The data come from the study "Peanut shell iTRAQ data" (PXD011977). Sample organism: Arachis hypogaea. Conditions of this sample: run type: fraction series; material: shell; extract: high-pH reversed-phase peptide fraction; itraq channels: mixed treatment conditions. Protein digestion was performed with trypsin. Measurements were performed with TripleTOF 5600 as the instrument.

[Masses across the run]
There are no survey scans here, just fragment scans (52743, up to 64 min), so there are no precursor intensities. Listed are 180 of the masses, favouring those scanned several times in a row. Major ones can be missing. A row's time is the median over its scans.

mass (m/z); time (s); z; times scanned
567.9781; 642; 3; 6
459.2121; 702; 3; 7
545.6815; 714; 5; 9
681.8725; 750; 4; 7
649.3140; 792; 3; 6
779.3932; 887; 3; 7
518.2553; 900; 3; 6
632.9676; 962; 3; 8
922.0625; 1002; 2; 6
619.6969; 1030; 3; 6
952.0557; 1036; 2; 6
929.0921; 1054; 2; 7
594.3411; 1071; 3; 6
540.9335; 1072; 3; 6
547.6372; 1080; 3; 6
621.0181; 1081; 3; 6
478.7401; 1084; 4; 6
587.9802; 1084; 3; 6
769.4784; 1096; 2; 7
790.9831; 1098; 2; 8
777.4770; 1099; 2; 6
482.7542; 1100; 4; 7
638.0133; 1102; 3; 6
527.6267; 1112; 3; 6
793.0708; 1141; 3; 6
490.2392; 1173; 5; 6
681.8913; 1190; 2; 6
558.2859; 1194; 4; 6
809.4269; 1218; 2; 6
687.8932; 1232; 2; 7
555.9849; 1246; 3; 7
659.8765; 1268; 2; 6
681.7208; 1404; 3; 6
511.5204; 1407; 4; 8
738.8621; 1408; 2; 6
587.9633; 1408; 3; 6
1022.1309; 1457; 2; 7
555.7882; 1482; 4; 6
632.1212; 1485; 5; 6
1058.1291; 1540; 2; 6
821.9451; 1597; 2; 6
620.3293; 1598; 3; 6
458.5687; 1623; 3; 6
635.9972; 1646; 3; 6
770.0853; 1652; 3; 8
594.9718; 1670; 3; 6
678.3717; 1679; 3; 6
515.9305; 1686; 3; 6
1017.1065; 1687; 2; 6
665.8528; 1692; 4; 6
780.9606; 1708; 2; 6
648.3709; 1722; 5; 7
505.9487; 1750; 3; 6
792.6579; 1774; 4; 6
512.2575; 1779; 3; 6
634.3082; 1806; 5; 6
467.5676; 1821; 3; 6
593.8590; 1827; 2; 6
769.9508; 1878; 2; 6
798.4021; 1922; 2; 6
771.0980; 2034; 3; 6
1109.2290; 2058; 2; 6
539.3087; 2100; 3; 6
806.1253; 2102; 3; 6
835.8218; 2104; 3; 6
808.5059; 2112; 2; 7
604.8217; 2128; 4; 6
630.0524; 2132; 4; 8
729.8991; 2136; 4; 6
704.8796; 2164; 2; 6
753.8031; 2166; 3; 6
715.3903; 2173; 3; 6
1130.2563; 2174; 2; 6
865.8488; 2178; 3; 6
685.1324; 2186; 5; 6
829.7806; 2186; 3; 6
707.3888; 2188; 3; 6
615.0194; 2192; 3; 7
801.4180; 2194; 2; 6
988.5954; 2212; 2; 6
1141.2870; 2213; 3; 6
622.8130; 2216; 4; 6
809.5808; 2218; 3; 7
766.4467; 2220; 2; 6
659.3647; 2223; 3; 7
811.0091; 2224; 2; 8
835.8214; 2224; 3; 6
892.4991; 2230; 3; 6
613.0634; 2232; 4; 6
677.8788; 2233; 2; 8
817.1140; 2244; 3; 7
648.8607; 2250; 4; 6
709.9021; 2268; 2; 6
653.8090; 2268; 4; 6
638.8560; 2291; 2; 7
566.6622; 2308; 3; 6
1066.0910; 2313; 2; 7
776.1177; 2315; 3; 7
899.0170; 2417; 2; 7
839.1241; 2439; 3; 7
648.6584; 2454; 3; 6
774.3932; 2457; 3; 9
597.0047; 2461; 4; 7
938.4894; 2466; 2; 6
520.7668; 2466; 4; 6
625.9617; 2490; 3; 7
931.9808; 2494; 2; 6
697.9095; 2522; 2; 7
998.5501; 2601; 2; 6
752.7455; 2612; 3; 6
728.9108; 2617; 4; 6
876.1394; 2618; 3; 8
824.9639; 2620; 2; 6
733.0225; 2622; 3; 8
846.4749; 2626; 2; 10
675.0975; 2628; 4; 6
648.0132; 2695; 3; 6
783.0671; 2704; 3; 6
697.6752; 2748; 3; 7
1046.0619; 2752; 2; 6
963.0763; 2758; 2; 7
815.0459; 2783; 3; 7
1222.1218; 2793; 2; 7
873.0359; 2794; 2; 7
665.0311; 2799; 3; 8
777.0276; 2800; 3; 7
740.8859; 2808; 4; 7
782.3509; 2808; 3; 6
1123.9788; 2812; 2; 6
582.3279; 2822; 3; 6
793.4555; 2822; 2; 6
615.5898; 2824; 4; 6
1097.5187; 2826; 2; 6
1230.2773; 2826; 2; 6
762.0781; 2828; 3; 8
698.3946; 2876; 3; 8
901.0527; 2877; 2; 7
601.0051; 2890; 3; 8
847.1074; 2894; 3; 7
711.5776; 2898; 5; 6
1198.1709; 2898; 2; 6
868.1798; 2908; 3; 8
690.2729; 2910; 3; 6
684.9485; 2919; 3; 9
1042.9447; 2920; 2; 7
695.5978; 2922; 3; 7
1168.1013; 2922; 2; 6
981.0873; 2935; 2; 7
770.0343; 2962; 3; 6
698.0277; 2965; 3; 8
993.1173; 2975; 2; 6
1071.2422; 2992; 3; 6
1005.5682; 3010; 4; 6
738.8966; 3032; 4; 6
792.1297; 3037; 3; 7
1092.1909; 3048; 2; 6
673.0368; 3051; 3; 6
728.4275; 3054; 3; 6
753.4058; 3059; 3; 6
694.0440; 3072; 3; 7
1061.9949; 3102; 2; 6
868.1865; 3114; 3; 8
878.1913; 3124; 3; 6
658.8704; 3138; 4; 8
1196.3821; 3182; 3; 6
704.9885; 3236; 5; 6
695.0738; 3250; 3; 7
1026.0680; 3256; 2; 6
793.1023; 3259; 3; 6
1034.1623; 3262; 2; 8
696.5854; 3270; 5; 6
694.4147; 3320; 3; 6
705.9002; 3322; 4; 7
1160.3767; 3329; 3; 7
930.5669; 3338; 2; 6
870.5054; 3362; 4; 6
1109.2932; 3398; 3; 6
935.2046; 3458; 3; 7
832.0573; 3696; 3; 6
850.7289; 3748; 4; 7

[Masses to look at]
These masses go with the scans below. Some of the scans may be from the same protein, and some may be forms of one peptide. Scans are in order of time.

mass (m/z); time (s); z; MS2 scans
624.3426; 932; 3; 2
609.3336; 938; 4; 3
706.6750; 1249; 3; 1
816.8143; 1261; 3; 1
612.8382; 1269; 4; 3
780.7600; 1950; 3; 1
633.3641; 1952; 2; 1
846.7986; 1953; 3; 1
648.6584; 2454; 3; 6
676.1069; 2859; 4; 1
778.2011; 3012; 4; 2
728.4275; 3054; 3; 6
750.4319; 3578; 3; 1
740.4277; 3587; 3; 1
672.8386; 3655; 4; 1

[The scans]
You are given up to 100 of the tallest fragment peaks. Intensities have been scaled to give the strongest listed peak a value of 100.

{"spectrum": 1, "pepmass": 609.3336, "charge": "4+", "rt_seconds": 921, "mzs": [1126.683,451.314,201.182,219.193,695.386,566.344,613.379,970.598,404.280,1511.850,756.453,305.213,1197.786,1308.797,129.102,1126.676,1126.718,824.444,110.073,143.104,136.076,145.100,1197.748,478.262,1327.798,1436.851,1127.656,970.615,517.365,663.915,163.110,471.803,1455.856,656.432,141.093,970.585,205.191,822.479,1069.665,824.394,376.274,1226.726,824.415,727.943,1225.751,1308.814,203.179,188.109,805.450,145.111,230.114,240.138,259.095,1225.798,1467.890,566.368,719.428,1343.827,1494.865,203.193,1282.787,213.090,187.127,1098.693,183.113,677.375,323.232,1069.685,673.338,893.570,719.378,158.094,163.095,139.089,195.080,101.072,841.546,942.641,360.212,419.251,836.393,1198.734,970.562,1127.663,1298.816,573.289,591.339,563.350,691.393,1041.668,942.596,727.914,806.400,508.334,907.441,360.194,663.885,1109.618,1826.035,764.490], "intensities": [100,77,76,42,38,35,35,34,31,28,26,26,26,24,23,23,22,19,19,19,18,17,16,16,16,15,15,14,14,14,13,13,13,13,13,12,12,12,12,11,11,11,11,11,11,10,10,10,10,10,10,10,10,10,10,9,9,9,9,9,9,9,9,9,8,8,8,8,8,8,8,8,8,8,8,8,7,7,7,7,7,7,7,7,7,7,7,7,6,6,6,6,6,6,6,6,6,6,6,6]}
Peptide: (+304.21)-VIRPAEVGVTQGVEEDK(+304.21)
Certainty: 99%
Assigned peaks: 451.31 is y1 +K(+304.21) | 566.34 is y2 +D | 695.39 is y3 +E | 824.44 is y4 +E | 404.28 is b1 +(+304.21)-V | 517.37 is b2 +I | 841.55 is b5 +RPA | 970.60 is b6 +E | 1069.67 is b7 +V | 1126.68 is b8 +G | 1225.75 is b9 +V | 613.38 is b9++ | 663.92 is b10++ +T | 727.94 is b11++ +Q | 756.45 is b12++ +G | 677.38 is y3-H2O | 824.42 is y13-NH3++ | 656.43 is b3-NH3 | 1308.80 is b10-H2O | 1436.85 is b11-H2O | 719.43 is b11-NH3++ | 1494.87 is b12-NH3 | 942.60 is a6 | 1041.67 is a7 | 1098.69 is a8 | 101.07 is immonium Q | 305.21 is tag ion

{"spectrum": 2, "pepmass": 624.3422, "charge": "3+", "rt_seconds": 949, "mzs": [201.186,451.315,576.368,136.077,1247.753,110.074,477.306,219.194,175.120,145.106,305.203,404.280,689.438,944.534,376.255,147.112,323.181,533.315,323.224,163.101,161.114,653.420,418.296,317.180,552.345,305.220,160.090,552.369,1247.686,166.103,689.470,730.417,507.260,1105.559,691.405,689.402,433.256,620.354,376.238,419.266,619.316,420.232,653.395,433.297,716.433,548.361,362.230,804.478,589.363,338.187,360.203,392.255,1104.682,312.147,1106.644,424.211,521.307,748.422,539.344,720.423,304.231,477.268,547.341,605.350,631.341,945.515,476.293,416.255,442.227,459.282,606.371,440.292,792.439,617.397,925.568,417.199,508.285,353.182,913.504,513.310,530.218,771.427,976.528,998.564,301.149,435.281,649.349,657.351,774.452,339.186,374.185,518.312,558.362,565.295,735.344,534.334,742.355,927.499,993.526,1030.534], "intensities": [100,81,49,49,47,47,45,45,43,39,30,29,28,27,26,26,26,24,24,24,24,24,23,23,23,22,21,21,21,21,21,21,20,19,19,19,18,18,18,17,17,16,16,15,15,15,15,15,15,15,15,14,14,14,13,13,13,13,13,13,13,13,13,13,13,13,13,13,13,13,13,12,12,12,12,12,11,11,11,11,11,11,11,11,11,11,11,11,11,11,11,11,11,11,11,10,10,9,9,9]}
Peptide: (+304.21)-ATVIDGDELTTK(+304.21)
Certainty: 99%
Assigned peaks: 451.32 is y1 +K(+304.21) | 552.37 is y2 +T | 653.42 is y3 +T | 748.42 is y11++ | 376.26 is b1 +(+304.21)-A | 477.31 is b2 +T | 576.37 is b3 +V | 689.44 is b4 +I | 804.48 is b5 +D | 976.53 is b7 +GD | 1105.56 is b8 +E | 993.53 is y6-NH3 | 459.28 is b2-H2O | 558.36 is b3-H2O | 548.36 is a3

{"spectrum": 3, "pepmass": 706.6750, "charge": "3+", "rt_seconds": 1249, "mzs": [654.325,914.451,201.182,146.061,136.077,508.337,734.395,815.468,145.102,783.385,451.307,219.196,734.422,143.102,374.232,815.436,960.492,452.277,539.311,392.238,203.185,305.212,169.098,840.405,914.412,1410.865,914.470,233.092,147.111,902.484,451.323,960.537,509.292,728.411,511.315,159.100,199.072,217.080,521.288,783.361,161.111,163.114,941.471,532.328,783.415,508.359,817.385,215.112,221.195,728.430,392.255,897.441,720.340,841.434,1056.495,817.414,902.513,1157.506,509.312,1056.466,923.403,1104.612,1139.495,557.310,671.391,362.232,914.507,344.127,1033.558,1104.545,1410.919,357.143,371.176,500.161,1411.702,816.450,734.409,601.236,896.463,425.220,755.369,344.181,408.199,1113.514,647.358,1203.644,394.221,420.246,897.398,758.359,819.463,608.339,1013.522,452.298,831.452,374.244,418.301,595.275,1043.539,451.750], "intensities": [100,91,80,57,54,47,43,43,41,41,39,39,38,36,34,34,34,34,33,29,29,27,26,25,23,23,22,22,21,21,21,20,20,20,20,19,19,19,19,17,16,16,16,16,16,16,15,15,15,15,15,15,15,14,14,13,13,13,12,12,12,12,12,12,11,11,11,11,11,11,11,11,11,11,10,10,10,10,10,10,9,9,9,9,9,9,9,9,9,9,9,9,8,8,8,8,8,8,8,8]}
Peptide: (+304.21)-SFNEGTDTFSGYGK(+304.21)
Certainty: 70%
Assigned peaks: 451.32 is y1 +K(+304.21) | 508.34 is y2 +G | 671.39 is y3 +Y | 728.43 is y4 +G | 815.47 is y5 +S | 392.24 is b1 +(+304.21)-S | 539.31 is b2 +F | 1139.50 is b8-NH3 | 511.32 is a2 | 136.08 is immonium Y | 305.21 is tag ion

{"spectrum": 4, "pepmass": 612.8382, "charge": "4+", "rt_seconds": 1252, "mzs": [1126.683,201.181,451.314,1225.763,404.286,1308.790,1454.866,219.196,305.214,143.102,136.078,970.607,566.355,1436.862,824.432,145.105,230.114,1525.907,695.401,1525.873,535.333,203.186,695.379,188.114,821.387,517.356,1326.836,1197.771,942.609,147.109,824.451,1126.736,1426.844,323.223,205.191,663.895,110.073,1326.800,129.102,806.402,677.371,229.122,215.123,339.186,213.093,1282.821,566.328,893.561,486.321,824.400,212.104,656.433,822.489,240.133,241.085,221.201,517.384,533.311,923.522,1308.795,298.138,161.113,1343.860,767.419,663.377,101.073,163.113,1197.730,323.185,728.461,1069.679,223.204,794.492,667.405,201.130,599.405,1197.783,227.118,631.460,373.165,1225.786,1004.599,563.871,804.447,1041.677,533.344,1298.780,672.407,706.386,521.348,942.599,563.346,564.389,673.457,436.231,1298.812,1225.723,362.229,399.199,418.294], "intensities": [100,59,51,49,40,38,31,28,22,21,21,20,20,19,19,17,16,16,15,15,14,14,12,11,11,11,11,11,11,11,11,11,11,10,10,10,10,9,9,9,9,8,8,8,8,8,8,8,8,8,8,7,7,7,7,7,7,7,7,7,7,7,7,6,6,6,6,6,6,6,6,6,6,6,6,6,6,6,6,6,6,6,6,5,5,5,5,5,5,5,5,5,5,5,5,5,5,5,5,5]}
Peptide: (+304.21)-VIRPAEVGVTQAVEEDK(+304.21)
Certainty: 99%
Assigned peaks: 451.31 is y1 +K(+304.21) | 566.36 is y2 +D | 695.38 is y3 +E | 824.43 is y4 +E | 404.29 is b1 +(+304.21)-V | 517.36 is b2 +I | 673.46 is b3 +R | 970.61 is b6 +PAE | 1069.68 is b7 +V | 535.33 is b7++ | 1126.68 is b8 +G | 1225.76 is b9 +V | 1326.80 is b10 +T | 663.90 is b10++ | 1454.87 is b11 +Q | 1525.91 is b12 +A | 677.37 is y3-H2O | 339.19 is y3-H2O++ | 656.43 is b3-NH3 | 1308.80 is b10-H2O | 1436.86 is b11-H2O | 942.60 is a6 | 1041.68 is a7 | 1298.81 is a10 | 298.14 is internal PAE | 305.21 is tag ion

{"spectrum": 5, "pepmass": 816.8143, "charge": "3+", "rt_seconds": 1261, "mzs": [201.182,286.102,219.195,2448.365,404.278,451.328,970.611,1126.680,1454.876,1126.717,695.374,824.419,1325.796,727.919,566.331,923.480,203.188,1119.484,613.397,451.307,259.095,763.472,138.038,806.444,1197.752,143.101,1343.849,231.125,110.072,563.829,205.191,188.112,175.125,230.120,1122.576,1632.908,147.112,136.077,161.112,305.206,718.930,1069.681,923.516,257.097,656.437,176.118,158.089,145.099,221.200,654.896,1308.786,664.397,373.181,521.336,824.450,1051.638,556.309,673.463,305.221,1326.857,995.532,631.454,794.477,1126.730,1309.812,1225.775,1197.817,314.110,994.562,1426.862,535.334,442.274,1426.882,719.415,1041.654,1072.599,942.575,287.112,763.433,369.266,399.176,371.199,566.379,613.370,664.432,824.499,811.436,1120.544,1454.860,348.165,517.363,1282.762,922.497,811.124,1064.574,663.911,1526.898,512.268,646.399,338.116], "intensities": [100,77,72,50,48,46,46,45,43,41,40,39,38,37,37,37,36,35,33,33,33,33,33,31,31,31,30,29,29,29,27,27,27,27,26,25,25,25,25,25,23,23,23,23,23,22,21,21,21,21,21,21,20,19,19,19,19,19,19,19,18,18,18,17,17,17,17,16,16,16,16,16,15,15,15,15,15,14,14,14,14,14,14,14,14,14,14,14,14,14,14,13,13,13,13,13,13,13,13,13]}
The same neutral mass as scan 4, at another charge and at about the same time. Recurring here: scan 4's b6, b7, b7++, b8, b9, b10++, b11 and y4.
Peptide: (+304.21)-VIRPAEVGVTQAVEEDK(+304.21)
Certainty: 99%
Assigned peaks: 824.42 is y4 | 923.52 is y5 +V | 1122.58 is y7 +QA | 404.28 is b1 +(+304.21)-V | 517.36 is b2 +I | 673.46 is b3 +R | 970.61 is b6 +PAE | 1069.68 is b7 +V | 535.33 is b7++ | 1126.68 is b8 +G | 1225.78 is b9 +V | 613.37 is b9++ | 663.91 is b10++ +T | 1454.86 is b11 +Q | 656.44 is b3-NH3 | 1051.64 is b7-H2O | 1308.79 is b10-H2O | 654.90 is b10-H2O++ | 718.93 is b11-H2O++ | 719.42 is b11-NH3++ | 1197.75 is a9 | 1426.86 is a11 | 811.12 is precursor-NH3+++

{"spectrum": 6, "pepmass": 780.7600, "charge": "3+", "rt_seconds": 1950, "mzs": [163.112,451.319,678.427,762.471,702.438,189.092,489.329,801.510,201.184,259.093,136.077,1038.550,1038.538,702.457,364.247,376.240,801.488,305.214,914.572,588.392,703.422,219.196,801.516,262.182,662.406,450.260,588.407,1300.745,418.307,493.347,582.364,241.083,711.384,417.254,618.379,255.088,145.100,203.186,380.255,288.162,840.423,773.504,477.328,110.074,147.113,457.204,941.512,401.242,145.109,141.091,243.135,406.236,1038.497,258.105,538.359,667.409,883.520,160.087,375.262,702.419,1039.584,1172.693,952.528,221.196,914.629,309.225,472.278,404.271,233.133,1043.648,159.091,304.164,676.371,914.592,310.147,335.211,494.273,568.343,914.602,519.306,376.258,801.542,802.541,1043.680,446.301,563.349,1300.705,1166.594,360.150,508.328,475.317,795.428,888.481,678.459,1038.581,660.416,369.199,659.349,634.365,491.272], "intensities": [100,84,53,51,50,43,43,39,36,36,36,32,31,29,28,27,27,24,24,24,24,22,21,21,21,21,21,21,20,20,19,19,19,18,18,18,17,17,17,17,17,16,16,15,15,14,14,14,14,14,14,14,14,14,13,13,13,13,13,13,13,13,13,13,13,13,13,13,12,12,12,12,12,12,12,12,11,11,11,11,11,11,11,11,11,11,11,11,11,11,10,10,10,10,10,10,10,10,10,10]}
Peptide: (+304.21)-ALVNVLEEQPTEEMK(+304.21) isolated at M+2
Certainty: 98%
Assigned peaks: 451.32 is y1 +K(+304.21) | 582.36 is y2 +M | 1038.55 is y6 | 1166.59 is y7 +Q | 489.33 is b2 +(+304.21)-AL | 588.41 is b3 +V | 702.44 is b4 +N | 801.52 is b5 +V | 914.60 is b6 +L | 1043.65 is b7 +E | 1172.69 is b8 +E | 1300.75 is b9 +Q | 305.21 is tag ion

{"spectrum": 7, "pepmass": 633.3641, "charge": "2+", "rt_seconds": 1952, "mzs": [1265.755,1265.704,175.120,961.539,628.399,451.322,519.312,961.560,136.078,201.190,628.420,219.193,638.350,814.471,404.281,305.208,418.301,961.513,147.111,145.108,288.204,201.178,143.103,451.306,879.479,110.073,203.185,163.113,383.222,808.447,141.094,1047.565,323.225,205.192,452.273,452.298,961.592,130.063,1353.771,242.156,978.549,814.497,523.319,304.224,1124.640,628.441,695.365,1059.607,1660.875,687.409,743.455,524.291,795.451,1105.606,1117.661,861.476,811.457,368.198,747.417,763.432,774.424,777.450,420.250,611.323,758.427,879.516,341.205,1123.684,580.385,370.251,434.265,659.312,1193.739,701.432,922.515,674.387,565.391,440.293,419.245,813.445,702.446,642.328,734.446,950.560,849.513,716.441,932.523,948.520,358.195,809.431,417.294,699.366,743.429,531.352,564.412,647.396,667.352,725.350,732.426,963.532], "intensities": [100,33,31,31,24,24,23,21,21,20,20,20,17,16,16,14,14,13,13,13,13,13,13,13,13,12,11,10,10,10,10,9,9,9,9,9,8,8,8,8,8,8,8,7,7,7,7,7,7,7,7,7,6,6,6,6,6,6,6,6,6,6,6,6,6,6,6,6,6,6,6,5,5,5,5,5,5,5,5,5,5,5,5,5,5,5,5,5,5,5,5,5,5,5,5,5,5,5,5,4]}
Peptide: (+304.21)-FADGLAVLR
Certainty: 99%
Assigned peaks: 175.12 is y1 +R | 288.20 is y2 +L | 628.42 is y6 | 743.43 is y7 +D | 814.47 is y8 +A | 452.27 is b1 +(+304.21)-F | 523.32 is b2 +A | 638.35 is b3 +D | 695.37 is b4 +G | 808.45 is b5 +L | 879.48 is b6 +A | 978.55 is b7 +V | 370.25 is y3-NH3 | 440.29 is y4-H2O | 861.48 is b6-H2O | 950.56 is a7 | 1265.76 is precursor

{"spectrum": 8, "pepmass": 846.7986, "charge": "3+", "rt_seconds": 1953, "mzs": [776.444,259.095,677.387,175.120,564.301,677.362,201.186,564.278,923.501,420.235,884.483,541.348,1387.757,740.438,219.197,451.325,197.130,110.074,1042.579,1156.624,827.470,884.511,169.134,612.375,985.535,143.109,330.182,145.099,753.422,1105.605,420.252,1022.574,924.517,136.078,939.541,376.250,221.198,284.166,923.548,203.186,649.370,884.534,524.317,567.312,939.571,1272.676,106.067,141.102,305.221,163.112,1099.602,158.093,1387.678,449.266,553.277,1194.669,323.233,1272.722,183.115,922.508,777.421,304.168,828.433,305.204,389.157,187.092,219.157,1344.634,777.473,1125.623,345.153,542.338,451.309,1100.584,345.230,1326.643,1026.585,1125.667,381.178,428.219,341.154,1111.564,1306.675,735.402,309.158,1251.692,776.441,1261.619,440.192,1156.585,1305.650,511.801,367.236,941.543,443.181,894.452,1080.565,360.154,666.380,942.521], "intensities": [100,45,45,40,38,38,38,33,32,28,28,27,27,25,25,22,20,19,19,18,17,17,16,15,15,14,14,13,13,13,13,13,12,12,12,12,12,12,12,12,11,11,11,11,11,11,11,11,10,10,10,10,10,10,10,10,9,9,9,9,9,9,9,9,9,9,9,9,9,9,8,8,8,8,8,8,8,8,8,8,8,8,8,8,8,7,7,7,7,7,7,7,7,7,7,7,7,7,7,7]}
Peptide: (+304.21)-GSDLVFVTAGMGGGTGSGAAPVVAR
Certainty: 99%
Assigned peaks: 175.12 is y1 +R | 345.23 is y3 +VA | 541.35 is y5 +PV | 612.38 is y6 +A | 740.44 is y8 +GA | 827.47 is y9 +S | 884.48 is y10 +G | 985.54 is y11 +T | 1042.58 is y12 +G | 1099.60 is y13 +G | 1156.62 is y14 +G | 449.27 is b2 +(+304.21)-GS | 564.30 is b3 +D | 677.39 is b4 +L | 776.44 is b5 +V | 923.50 is b6 +F | 1022.57 is b7 +V | 1194.67 is b9 +TA | 1251.69 is b10 +G | 158.09 is y1-NH3 | 524.32 is y5-NH3 | 666.38 is y7-NH3 | 1326.64 is y16-H2O | 1105.61 is b8-H2O | 367.24 is internal APVV

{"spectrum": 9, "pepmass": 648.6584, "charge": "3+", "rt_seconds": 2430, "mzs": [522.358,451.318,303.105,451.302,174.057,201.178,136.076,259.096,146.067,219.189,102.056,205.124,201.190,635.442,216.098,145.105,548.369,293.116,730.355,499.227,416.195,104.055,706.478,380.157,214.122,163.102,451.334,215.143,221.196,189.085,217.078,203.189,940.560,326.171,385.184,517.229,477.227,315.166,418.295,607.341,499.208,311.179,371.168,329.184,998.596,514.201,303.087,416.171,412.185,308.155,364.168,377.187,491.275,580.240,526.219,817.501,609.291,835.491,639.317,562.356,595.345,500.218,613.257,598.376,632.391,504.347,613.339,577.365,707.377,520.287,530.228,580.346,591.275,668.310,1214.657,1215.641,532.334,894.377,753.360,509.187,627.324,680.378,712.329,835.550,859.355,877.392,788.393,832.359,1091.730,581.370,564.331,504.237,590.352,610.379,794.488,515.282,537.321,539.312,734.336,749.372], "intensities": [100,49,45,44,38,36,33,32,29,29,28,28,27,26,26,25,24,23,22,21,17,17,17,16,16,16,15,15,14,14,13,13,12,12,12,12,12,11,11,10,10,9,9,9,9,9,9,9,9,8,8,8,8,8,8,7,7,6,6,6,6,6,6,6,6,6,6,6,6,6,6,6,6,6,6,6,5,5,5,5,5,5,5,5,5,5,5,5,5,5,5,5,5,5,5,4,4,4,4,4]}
Peptide: (+42.01)-MEITNVSEYEAIAK(+304.21)
Certainty: 99%
Assigned peaks: 451.32 is y1 +K(+304.21) | 522.36 is y2 +A | 635.44 is y3 +I | 706.48 is y4 +A | 998.60 is y6 +YE | 1214.66 is y8 +SE | 174.06 is b1 +(+42.01)-M | 303.11 is b2 +E | 517.23 is b4 +IT | 730.36 is b6 +NV | 504.35 is y2-H2O | 817.50 is y5-H2O | 491.28 is y6-NH3++ | 499.23 is b4-H2O | 613.26 is b5-H2O | 712.33 is b6-H2O | 315.17 is internal TNV | 329.18 is internal ITN | 509.19 is internal SEYE | 102.06 is immonium E | 104.06 is immonium M | 136.08 is immonium Y

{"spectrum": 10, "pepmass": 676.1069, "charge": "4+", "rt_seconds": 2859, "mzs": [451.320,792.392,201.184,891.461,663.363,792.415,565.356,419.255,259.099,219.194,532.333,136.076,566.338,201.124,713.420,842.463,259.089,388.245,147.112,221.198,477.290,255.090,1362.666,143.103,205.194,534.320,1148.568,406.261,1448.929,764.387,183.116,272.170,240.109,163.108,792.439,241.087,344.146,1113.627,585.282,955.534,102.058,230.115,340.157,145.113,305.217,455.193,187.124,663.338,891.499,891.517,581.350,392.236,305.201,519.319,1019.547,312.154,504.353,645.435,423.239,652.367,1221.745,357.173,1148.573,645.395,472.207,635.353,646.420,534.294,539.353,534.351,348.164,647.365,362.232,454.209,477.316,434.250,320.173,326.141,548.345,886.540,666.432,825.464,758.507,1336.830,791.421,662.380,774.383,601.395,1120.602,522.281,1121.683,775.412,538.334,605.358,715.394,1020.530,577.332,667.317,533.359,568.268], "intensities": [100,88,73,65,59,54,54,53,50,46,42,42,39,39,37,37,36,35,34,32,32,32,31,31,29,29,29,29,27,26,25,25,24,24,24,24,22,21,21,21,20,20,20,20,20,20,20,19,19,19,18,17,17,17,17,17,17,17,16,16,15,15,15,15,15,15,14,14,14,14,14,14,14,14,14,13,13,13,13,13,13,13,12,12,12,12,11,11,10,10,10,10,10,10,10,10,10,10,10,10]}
Peptide: (+304.21)-TAGEEVQEVDIISAIEFDK(+304.21)
Certainty: 99%
Assigned peaks: 451.32 is y1 +K(+304.21) | 566.34 is y2 +D | 713.42 is y3 +F | 842.46 is y4 +E | 955.53 is y5 +I | 1113.63 is y7 +SA | 406.26 is b1 +(+304.21)-T | 477.29 is b2 +A | 534.32 is b3 +G | 663.36 is b4 +E | 792.42 is b5 +E | 891.46 is b6 +V | 1019.55 is b7 +Q | 1148.57 is b8 +E | 1362.67 is b10 +VD | 548.35 is y2-H2O | 774.38 is b5-H2O | 344.15 is internal EVD | 472.21 is internal QEVD

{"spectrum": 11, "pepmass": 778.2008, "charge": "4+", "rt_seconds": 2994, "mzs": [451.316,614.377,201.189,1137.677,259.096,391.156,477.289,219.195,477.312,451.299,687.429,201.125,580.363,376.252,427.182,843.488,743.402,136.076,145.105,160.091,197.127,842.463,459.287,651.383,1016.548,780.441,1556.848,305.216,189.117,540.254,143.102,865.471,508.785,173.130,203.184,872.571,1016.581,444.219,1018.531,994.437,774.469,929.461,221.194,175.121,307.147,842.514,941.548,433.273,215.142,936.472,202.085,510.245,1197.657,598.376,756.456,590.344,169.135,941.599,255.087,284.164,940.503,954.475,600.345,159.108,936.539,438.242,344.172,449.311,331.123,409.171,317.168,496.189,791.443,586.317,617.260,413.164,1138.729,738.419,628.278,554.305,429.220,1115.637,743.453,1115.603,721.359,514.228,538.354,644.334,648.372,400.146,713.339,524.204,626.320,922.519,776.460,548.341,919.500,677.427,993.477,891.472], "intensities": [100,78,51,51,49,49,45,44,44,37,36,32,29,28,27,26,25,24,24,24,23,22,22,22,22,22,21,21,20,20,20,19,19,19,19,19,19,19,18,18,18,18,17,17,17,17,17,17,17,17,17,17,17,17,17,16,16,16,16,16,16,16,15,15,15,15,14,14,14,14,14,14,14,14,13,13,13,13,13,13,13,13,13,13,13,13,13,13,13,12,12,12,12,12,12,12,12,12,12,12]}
Peptide: (+304.21)-ATPLSNQVTISLSNELPVVVEYK(+304.21)
Certainty: 90%
Assigned peaks: 451.32 is y1 +K(+304.21) | 614.38 is y2 +Y | 941.55 is y5 +VVE | 1137.68 is y7 +PV | 376.25 is b1 +(+304.21)-A | 477.29 is b2 +T | 687.43 is b4 +PL | 774.47 is b5 +S | 1016.58 is b7 +NQ | 1115.64 is b8 +V | 738.42 is y10-H2O++ | 459.29 is b2-H2O | 756.46 is b5-H2O | 449.31 is a2 | 331.12 is internal SNE | 136.08 is immonium Y

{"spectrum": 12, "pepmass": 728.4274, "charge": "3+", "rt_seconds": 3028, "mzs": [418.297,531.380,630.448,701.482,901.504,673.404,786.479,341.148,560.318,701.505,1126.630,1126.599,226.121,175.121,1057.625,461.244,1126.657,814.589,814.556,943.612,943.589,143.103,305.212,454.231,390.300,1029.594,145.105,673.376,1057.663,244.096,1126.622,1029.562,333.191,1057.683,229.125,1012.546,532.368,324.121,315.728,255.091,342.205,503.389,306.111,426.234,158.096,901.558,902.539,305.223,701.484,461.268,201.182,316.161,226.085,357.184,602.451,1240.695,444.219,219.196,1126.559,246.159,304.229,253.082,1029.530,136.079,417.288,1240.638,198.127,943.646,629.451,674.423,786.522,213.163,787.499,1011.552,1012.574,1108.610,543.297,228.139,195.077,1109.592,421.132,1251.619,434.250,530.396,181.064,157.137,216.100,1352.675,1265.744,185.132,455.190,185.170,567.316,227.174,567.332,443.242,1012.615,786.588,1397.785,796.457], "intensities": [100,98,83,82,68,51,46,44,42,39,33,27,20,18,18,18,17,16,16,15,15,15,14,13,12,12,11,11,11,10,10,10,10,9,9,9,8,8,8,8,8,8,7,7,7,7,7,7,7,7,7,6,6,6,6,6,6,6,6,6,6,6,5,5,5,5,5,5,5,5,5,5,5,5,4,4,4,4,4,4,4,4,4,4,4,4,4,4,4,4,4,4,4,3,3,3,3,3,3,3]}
Peptide: (+304.21)-IIVAIENPQDIIVQSAR
Certainty: 90%
Assigned peaks: 175.12 is y1 +R | 246.16 is y2 +A | 333.19 is y3 +S | 461.24 is y4 +Q | 560.32 is y5 +V | 673.40 is y6 +I | 786.48 is y7 +I | 901.50 is y8 +D | 1029.56 is y9 +Q | 1126.62 is y10 +P | 418.30 is b1 +(+304.21)-I | 531.38 is b2 +I | 630.45 is b3 +V | 701.48 is b4 +A | 814.56 is b5 +I | 943.61 is b6 +E | 1057.66 is b7 +N | 1397.79 is b10 +PQD | 316.16 is y3-NH3 | 443.24 is y4-H2O | 444.22 is y4-NH3 | 543.30 is y5-NH3 | 1011.55 is y9-H2O | 1012.55 is y9-NH3 | 1108.61 is y10-H2O | 1109.59 is y10-NH3 | 1352.68 is y12-NH3 | 1265.74 is b9-NH3 | 390.30 is a1 | 503.39 is a2 | 602.45 is a3 | 227.17 is internal II | 454.23 is internal IENP | 455.19 is internal NPQD | 567.32 is internal PQDII | 305.21 is tag ion

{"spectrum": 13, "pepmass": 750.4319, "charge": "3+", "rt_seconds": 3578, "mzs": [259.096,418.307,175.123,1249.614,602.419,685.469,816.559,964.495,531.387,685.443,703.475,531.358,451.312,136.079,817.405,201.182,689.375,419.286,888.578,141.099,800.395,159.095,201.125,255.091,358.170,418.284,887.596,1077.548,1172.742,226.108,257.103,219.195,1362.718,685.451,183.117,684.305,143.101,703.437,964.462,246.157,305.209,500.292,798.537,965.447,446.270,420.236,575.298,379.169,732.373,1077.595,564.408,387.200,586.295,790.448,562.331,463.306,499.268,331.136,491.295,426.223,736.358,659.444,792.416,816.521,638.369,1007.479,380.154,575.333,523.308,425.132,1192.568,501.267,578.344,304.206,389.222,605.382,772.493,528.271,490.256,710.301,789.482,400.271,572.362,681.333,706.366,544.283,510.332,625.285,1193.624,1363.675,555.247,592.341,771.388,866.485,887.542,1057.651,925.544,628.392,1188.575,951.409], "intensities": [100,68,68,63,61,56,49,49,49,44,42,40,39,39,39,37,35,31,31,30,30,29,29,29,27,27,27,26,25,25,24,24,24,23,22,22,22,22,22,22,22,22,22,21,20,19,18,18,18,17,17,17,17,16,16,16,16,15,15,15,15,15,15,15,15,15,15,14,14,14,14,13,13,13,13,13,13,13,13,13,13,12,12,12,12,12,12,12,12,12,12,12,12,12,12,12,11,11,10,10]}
Peptide: (+304.21)-LLATLALGDLFQNESLAR
Certainty: 99%
Assigned peaks: 175.12 is y1 +R | 246.16 is y2 +A | 446.27 is y4 +SL | 689.38 is y6 +NE | 817.41 is y7 +Q | 964.50 is y8 +F | 1077.55 is y9 +L | 1249.61 is y11 +GD | 1362.72 is y12 +L | 418.31 is b1 +(+304.21)-L | 531.39 is b2 +L | 602.42 is b3 +A | 703.48 is b4 +T | 816.56 is b5 +L | 887.60 is b6 +A | 1172.74 is b9 +LGD | 800.40 is y7-NH3 | 685.45 is b4-H2O | 798.54 is b5-H2O | 389.22 is internal LFQ

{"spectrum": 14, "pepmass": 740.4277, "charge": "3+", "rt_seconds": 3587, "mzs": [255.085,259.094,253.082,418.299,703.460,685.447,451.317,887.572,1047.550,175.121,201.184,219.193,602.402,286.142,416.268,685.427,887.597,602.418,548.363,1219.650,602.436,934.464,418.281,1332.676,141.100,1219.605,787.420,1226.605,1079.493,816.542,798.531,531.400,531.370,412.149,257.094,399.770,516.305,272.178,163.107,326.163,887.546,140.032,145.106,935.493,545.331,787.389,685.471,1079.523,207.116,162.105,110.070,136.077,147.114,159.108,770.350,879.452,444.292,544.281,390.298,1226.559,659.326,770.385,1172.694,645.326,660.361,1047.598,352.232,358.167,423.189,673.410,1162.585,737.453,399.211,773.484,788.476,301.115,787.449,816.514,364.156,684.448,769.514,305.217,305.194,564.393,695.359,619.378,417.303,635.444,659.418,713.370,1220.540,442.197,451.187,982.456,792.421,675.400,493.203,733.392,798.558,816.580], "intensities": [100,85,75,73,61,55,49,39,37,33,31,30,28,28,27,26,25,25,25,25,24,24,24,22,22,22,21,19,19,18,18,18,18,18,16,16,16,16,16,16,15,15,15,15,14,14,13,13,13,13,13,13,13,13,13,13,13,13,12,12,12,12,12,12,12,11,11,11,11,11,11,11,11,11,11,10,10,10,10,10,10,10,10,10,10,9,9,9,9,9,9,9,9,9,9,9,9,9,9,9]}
Peptide: (+304.21)-LLATLALGDLFQNEGLAR
Certainty: 99%
Assigned peaks: 175.12 is y1 +R | 416.27 is y4 +GLA | 787.42 is y7 +QNE | 934.46 is y8 +F | 1047.55 is y9 +L | 1162.59 is y10 +D | 1219.61 is y11 +G | 1332.68 is y12 +L | 418.30 is b1 +(+304.21)-L | 602.42 is b3 +LA | 703.46 is b4 +T | 816.54 is b5 +L | 887.60 is b6 +A | 770.39 is y7-NH3 | 685.45 is b4-H2O | 798.53 is b5-H2O | 390.30 is a1 | 286.14 is internal LGD | 301.12 is internal NEG

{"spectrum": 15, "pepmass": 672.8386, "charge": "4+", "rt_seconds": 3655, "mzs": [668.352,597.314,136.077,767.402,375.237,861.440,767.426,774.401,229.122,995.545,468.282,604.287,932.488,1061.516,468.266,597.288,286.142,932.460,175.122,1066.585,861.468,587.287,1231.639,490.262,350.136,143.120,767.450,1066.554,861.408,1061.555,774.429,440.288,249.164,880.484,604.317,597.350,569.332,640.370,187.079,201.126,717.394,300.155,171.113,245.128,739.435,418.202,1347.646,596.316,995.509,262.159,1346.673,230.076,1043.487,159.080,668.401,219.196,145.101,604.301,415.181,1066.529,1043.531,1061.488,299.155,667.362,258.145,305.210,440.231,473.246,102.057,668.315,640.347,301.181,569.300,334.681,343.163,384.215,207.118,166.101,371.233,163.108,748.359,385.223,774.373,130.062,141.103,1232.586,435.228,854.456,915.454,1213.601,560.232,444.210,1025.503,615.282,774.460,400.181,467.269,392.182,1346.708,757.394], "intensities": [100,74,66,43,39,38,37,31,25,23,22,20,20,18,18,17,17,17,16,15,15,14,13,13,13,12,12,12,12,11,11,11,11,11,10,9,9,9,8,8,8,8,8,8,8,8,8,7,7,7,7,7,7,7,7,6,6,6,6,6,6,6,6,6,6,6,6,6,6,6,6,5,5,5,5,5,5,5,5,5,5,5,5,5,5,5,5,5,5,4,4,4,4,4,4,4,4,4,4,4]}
Peptide: (+304.21)-YEAVIDAYLDGLEASGLNDLSR
Certainty: 99%
Assigned peaks: 175.12 is y1 +R | 375.24 is y3 +LS | 490.26 is y4 +D | 604.30 is y5 +N | 717.39 is y6 +L | 774.40 is y7 +G | 861.44 is y8 +S | 932.49 is y9 +A | 1061.52 is y10 +E | 1231.64 is y12 +GL | 1346.67 is y13 +D | 468.28 is b1 +(+304.21)-Y | 597.31 is b2 +E | 668.35 is b3 +A | 767.43 is b4 +V | 995.55 is b6 +ID | 1066.59 is b7 +A | 245.13 is y2-NH3 | 473.25 is y4-NH3 | 587.29 is y5-NH3 | 757.39 is y7-NH3 | 915.45 is y9-NH3 | 1043.53 is y10-H2O | 1213.60 is y12-H2O | 440.29 is a1 | 569.33 is a2 | 640.37 is a3 | 739.44 is a4 | 143.12 is internal AV-CO | 171.11 is internal AV | 201.13 is internal LS | 229.12 is internal ID | 230.08 is internal ND | 258.15 is internal SGL | 286.14 is internal LDG | 300.16 is internal EAV | 343.16 is internal LND | 350.14 is internal DAY | 392.18 is internal YLD | 400.18 is internal GLND | 415.18 is internal DGLE | 102.06 is immonium E | 136.08 is immonium Y

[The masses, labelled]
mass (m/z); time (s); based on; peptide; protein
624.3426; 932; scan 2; (+304.21)-ATVIDGDELTTK(+304.21); Bet v I/Major latex protein domain-containing protein (A0A444ZFF7)
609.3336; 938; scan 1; (+304.21)-VIRPAEVGVTQGVEEDK(+304.21); GrpE protein homolog (A0A445C3C5)
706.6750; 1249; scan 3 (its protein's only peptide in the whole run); (+304.21)-SFNEGTDTFSGYGK(+304.21) (uncertain); BURP domain-containing protein (A0A445D7Z0), if the peptide is right (rests on one peptide)
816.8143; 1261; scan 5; (+304.21)-VIRPAEVGVTQAVEEDK(+304.21); a variant or close relative of GrpE protein homolog (A0A445C3C5)
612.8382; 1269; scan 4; (+304.21)-VIRPAEVGVTQAVEEDK(+304.21); a variant or close relative of GrpE protein homolog (A0A445C3C5)
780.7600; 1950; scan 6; (+304.21)-ALVNVLEEQPTEEMK(+304.21) isolated at M+2; C2 domain-containing protein (A0A444ZXD0)
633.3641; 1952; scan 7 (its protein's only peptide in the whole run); (+304.21)-FADGLAVLR; Selenoprotein O (A0A444XUR1) (rests on one peptide)
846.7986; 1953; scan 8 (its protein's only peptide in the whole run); (+304.21)-GSDLVFVTAGMGGGTGSGAAPVVAR; Uncharacterized protein (A0A445EWS6) (rests on one peptide)
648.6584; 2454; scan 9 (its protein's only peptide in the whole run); (+42.01)-MEITNVSEYEAIAK(+304.21); (S)-2-hydroxy-acid oxidase (A0A445CHH2) (rests on one peptide)
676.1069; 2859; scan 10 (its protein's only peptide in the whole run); (+304.21)-TAGEEVQEVDIISAIEFDK(+304.21); Serine/threonine-protein phosphatase 2A 55 kDa regulatory subunit B (A0A444Y923) (rests on one peptide)
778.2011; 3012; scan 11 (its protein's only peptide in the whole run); (+304.21)-ATPLSNQVTISLSNELPVVVEYK(+304.21); DNA sliding clamp PCNA (A0A445CLH1) (rests on one peptide)
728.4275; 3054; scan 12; (+304.21)-IIVAIENPQDIIVQSAR; Small ribosomal subunit protein uS2 (A0A445EGC9)
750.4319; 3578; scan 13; (+304.21)-LLATLALGDLFQNESLAR; a variant or close relative of C2 domain-containing protein (A0A444ZXD0)
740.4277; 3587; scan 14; (+304.21)-LLATLALGDLFQNEGLAR; C2 domain-containing protein (A0A444ZXD0)
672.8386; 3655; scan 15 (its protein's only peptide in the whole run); (+304.21)-YEAVIDAYLDGLEASGLNDLSR; Uncharacterized protein (A0A445D9V9) (rests on one peptide)

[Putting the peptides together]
- Scans 1, 4 and 5: 2 peptides of GrpE protein homolog (Ahy_A07g031245, A0A445C3C5) or of its close relatives.
- Scans 6, 13 and 14: 3 peptides of C2 domain-containing protein (Ahy_B03g063448, A0A444ZXD0) or of its close relatives.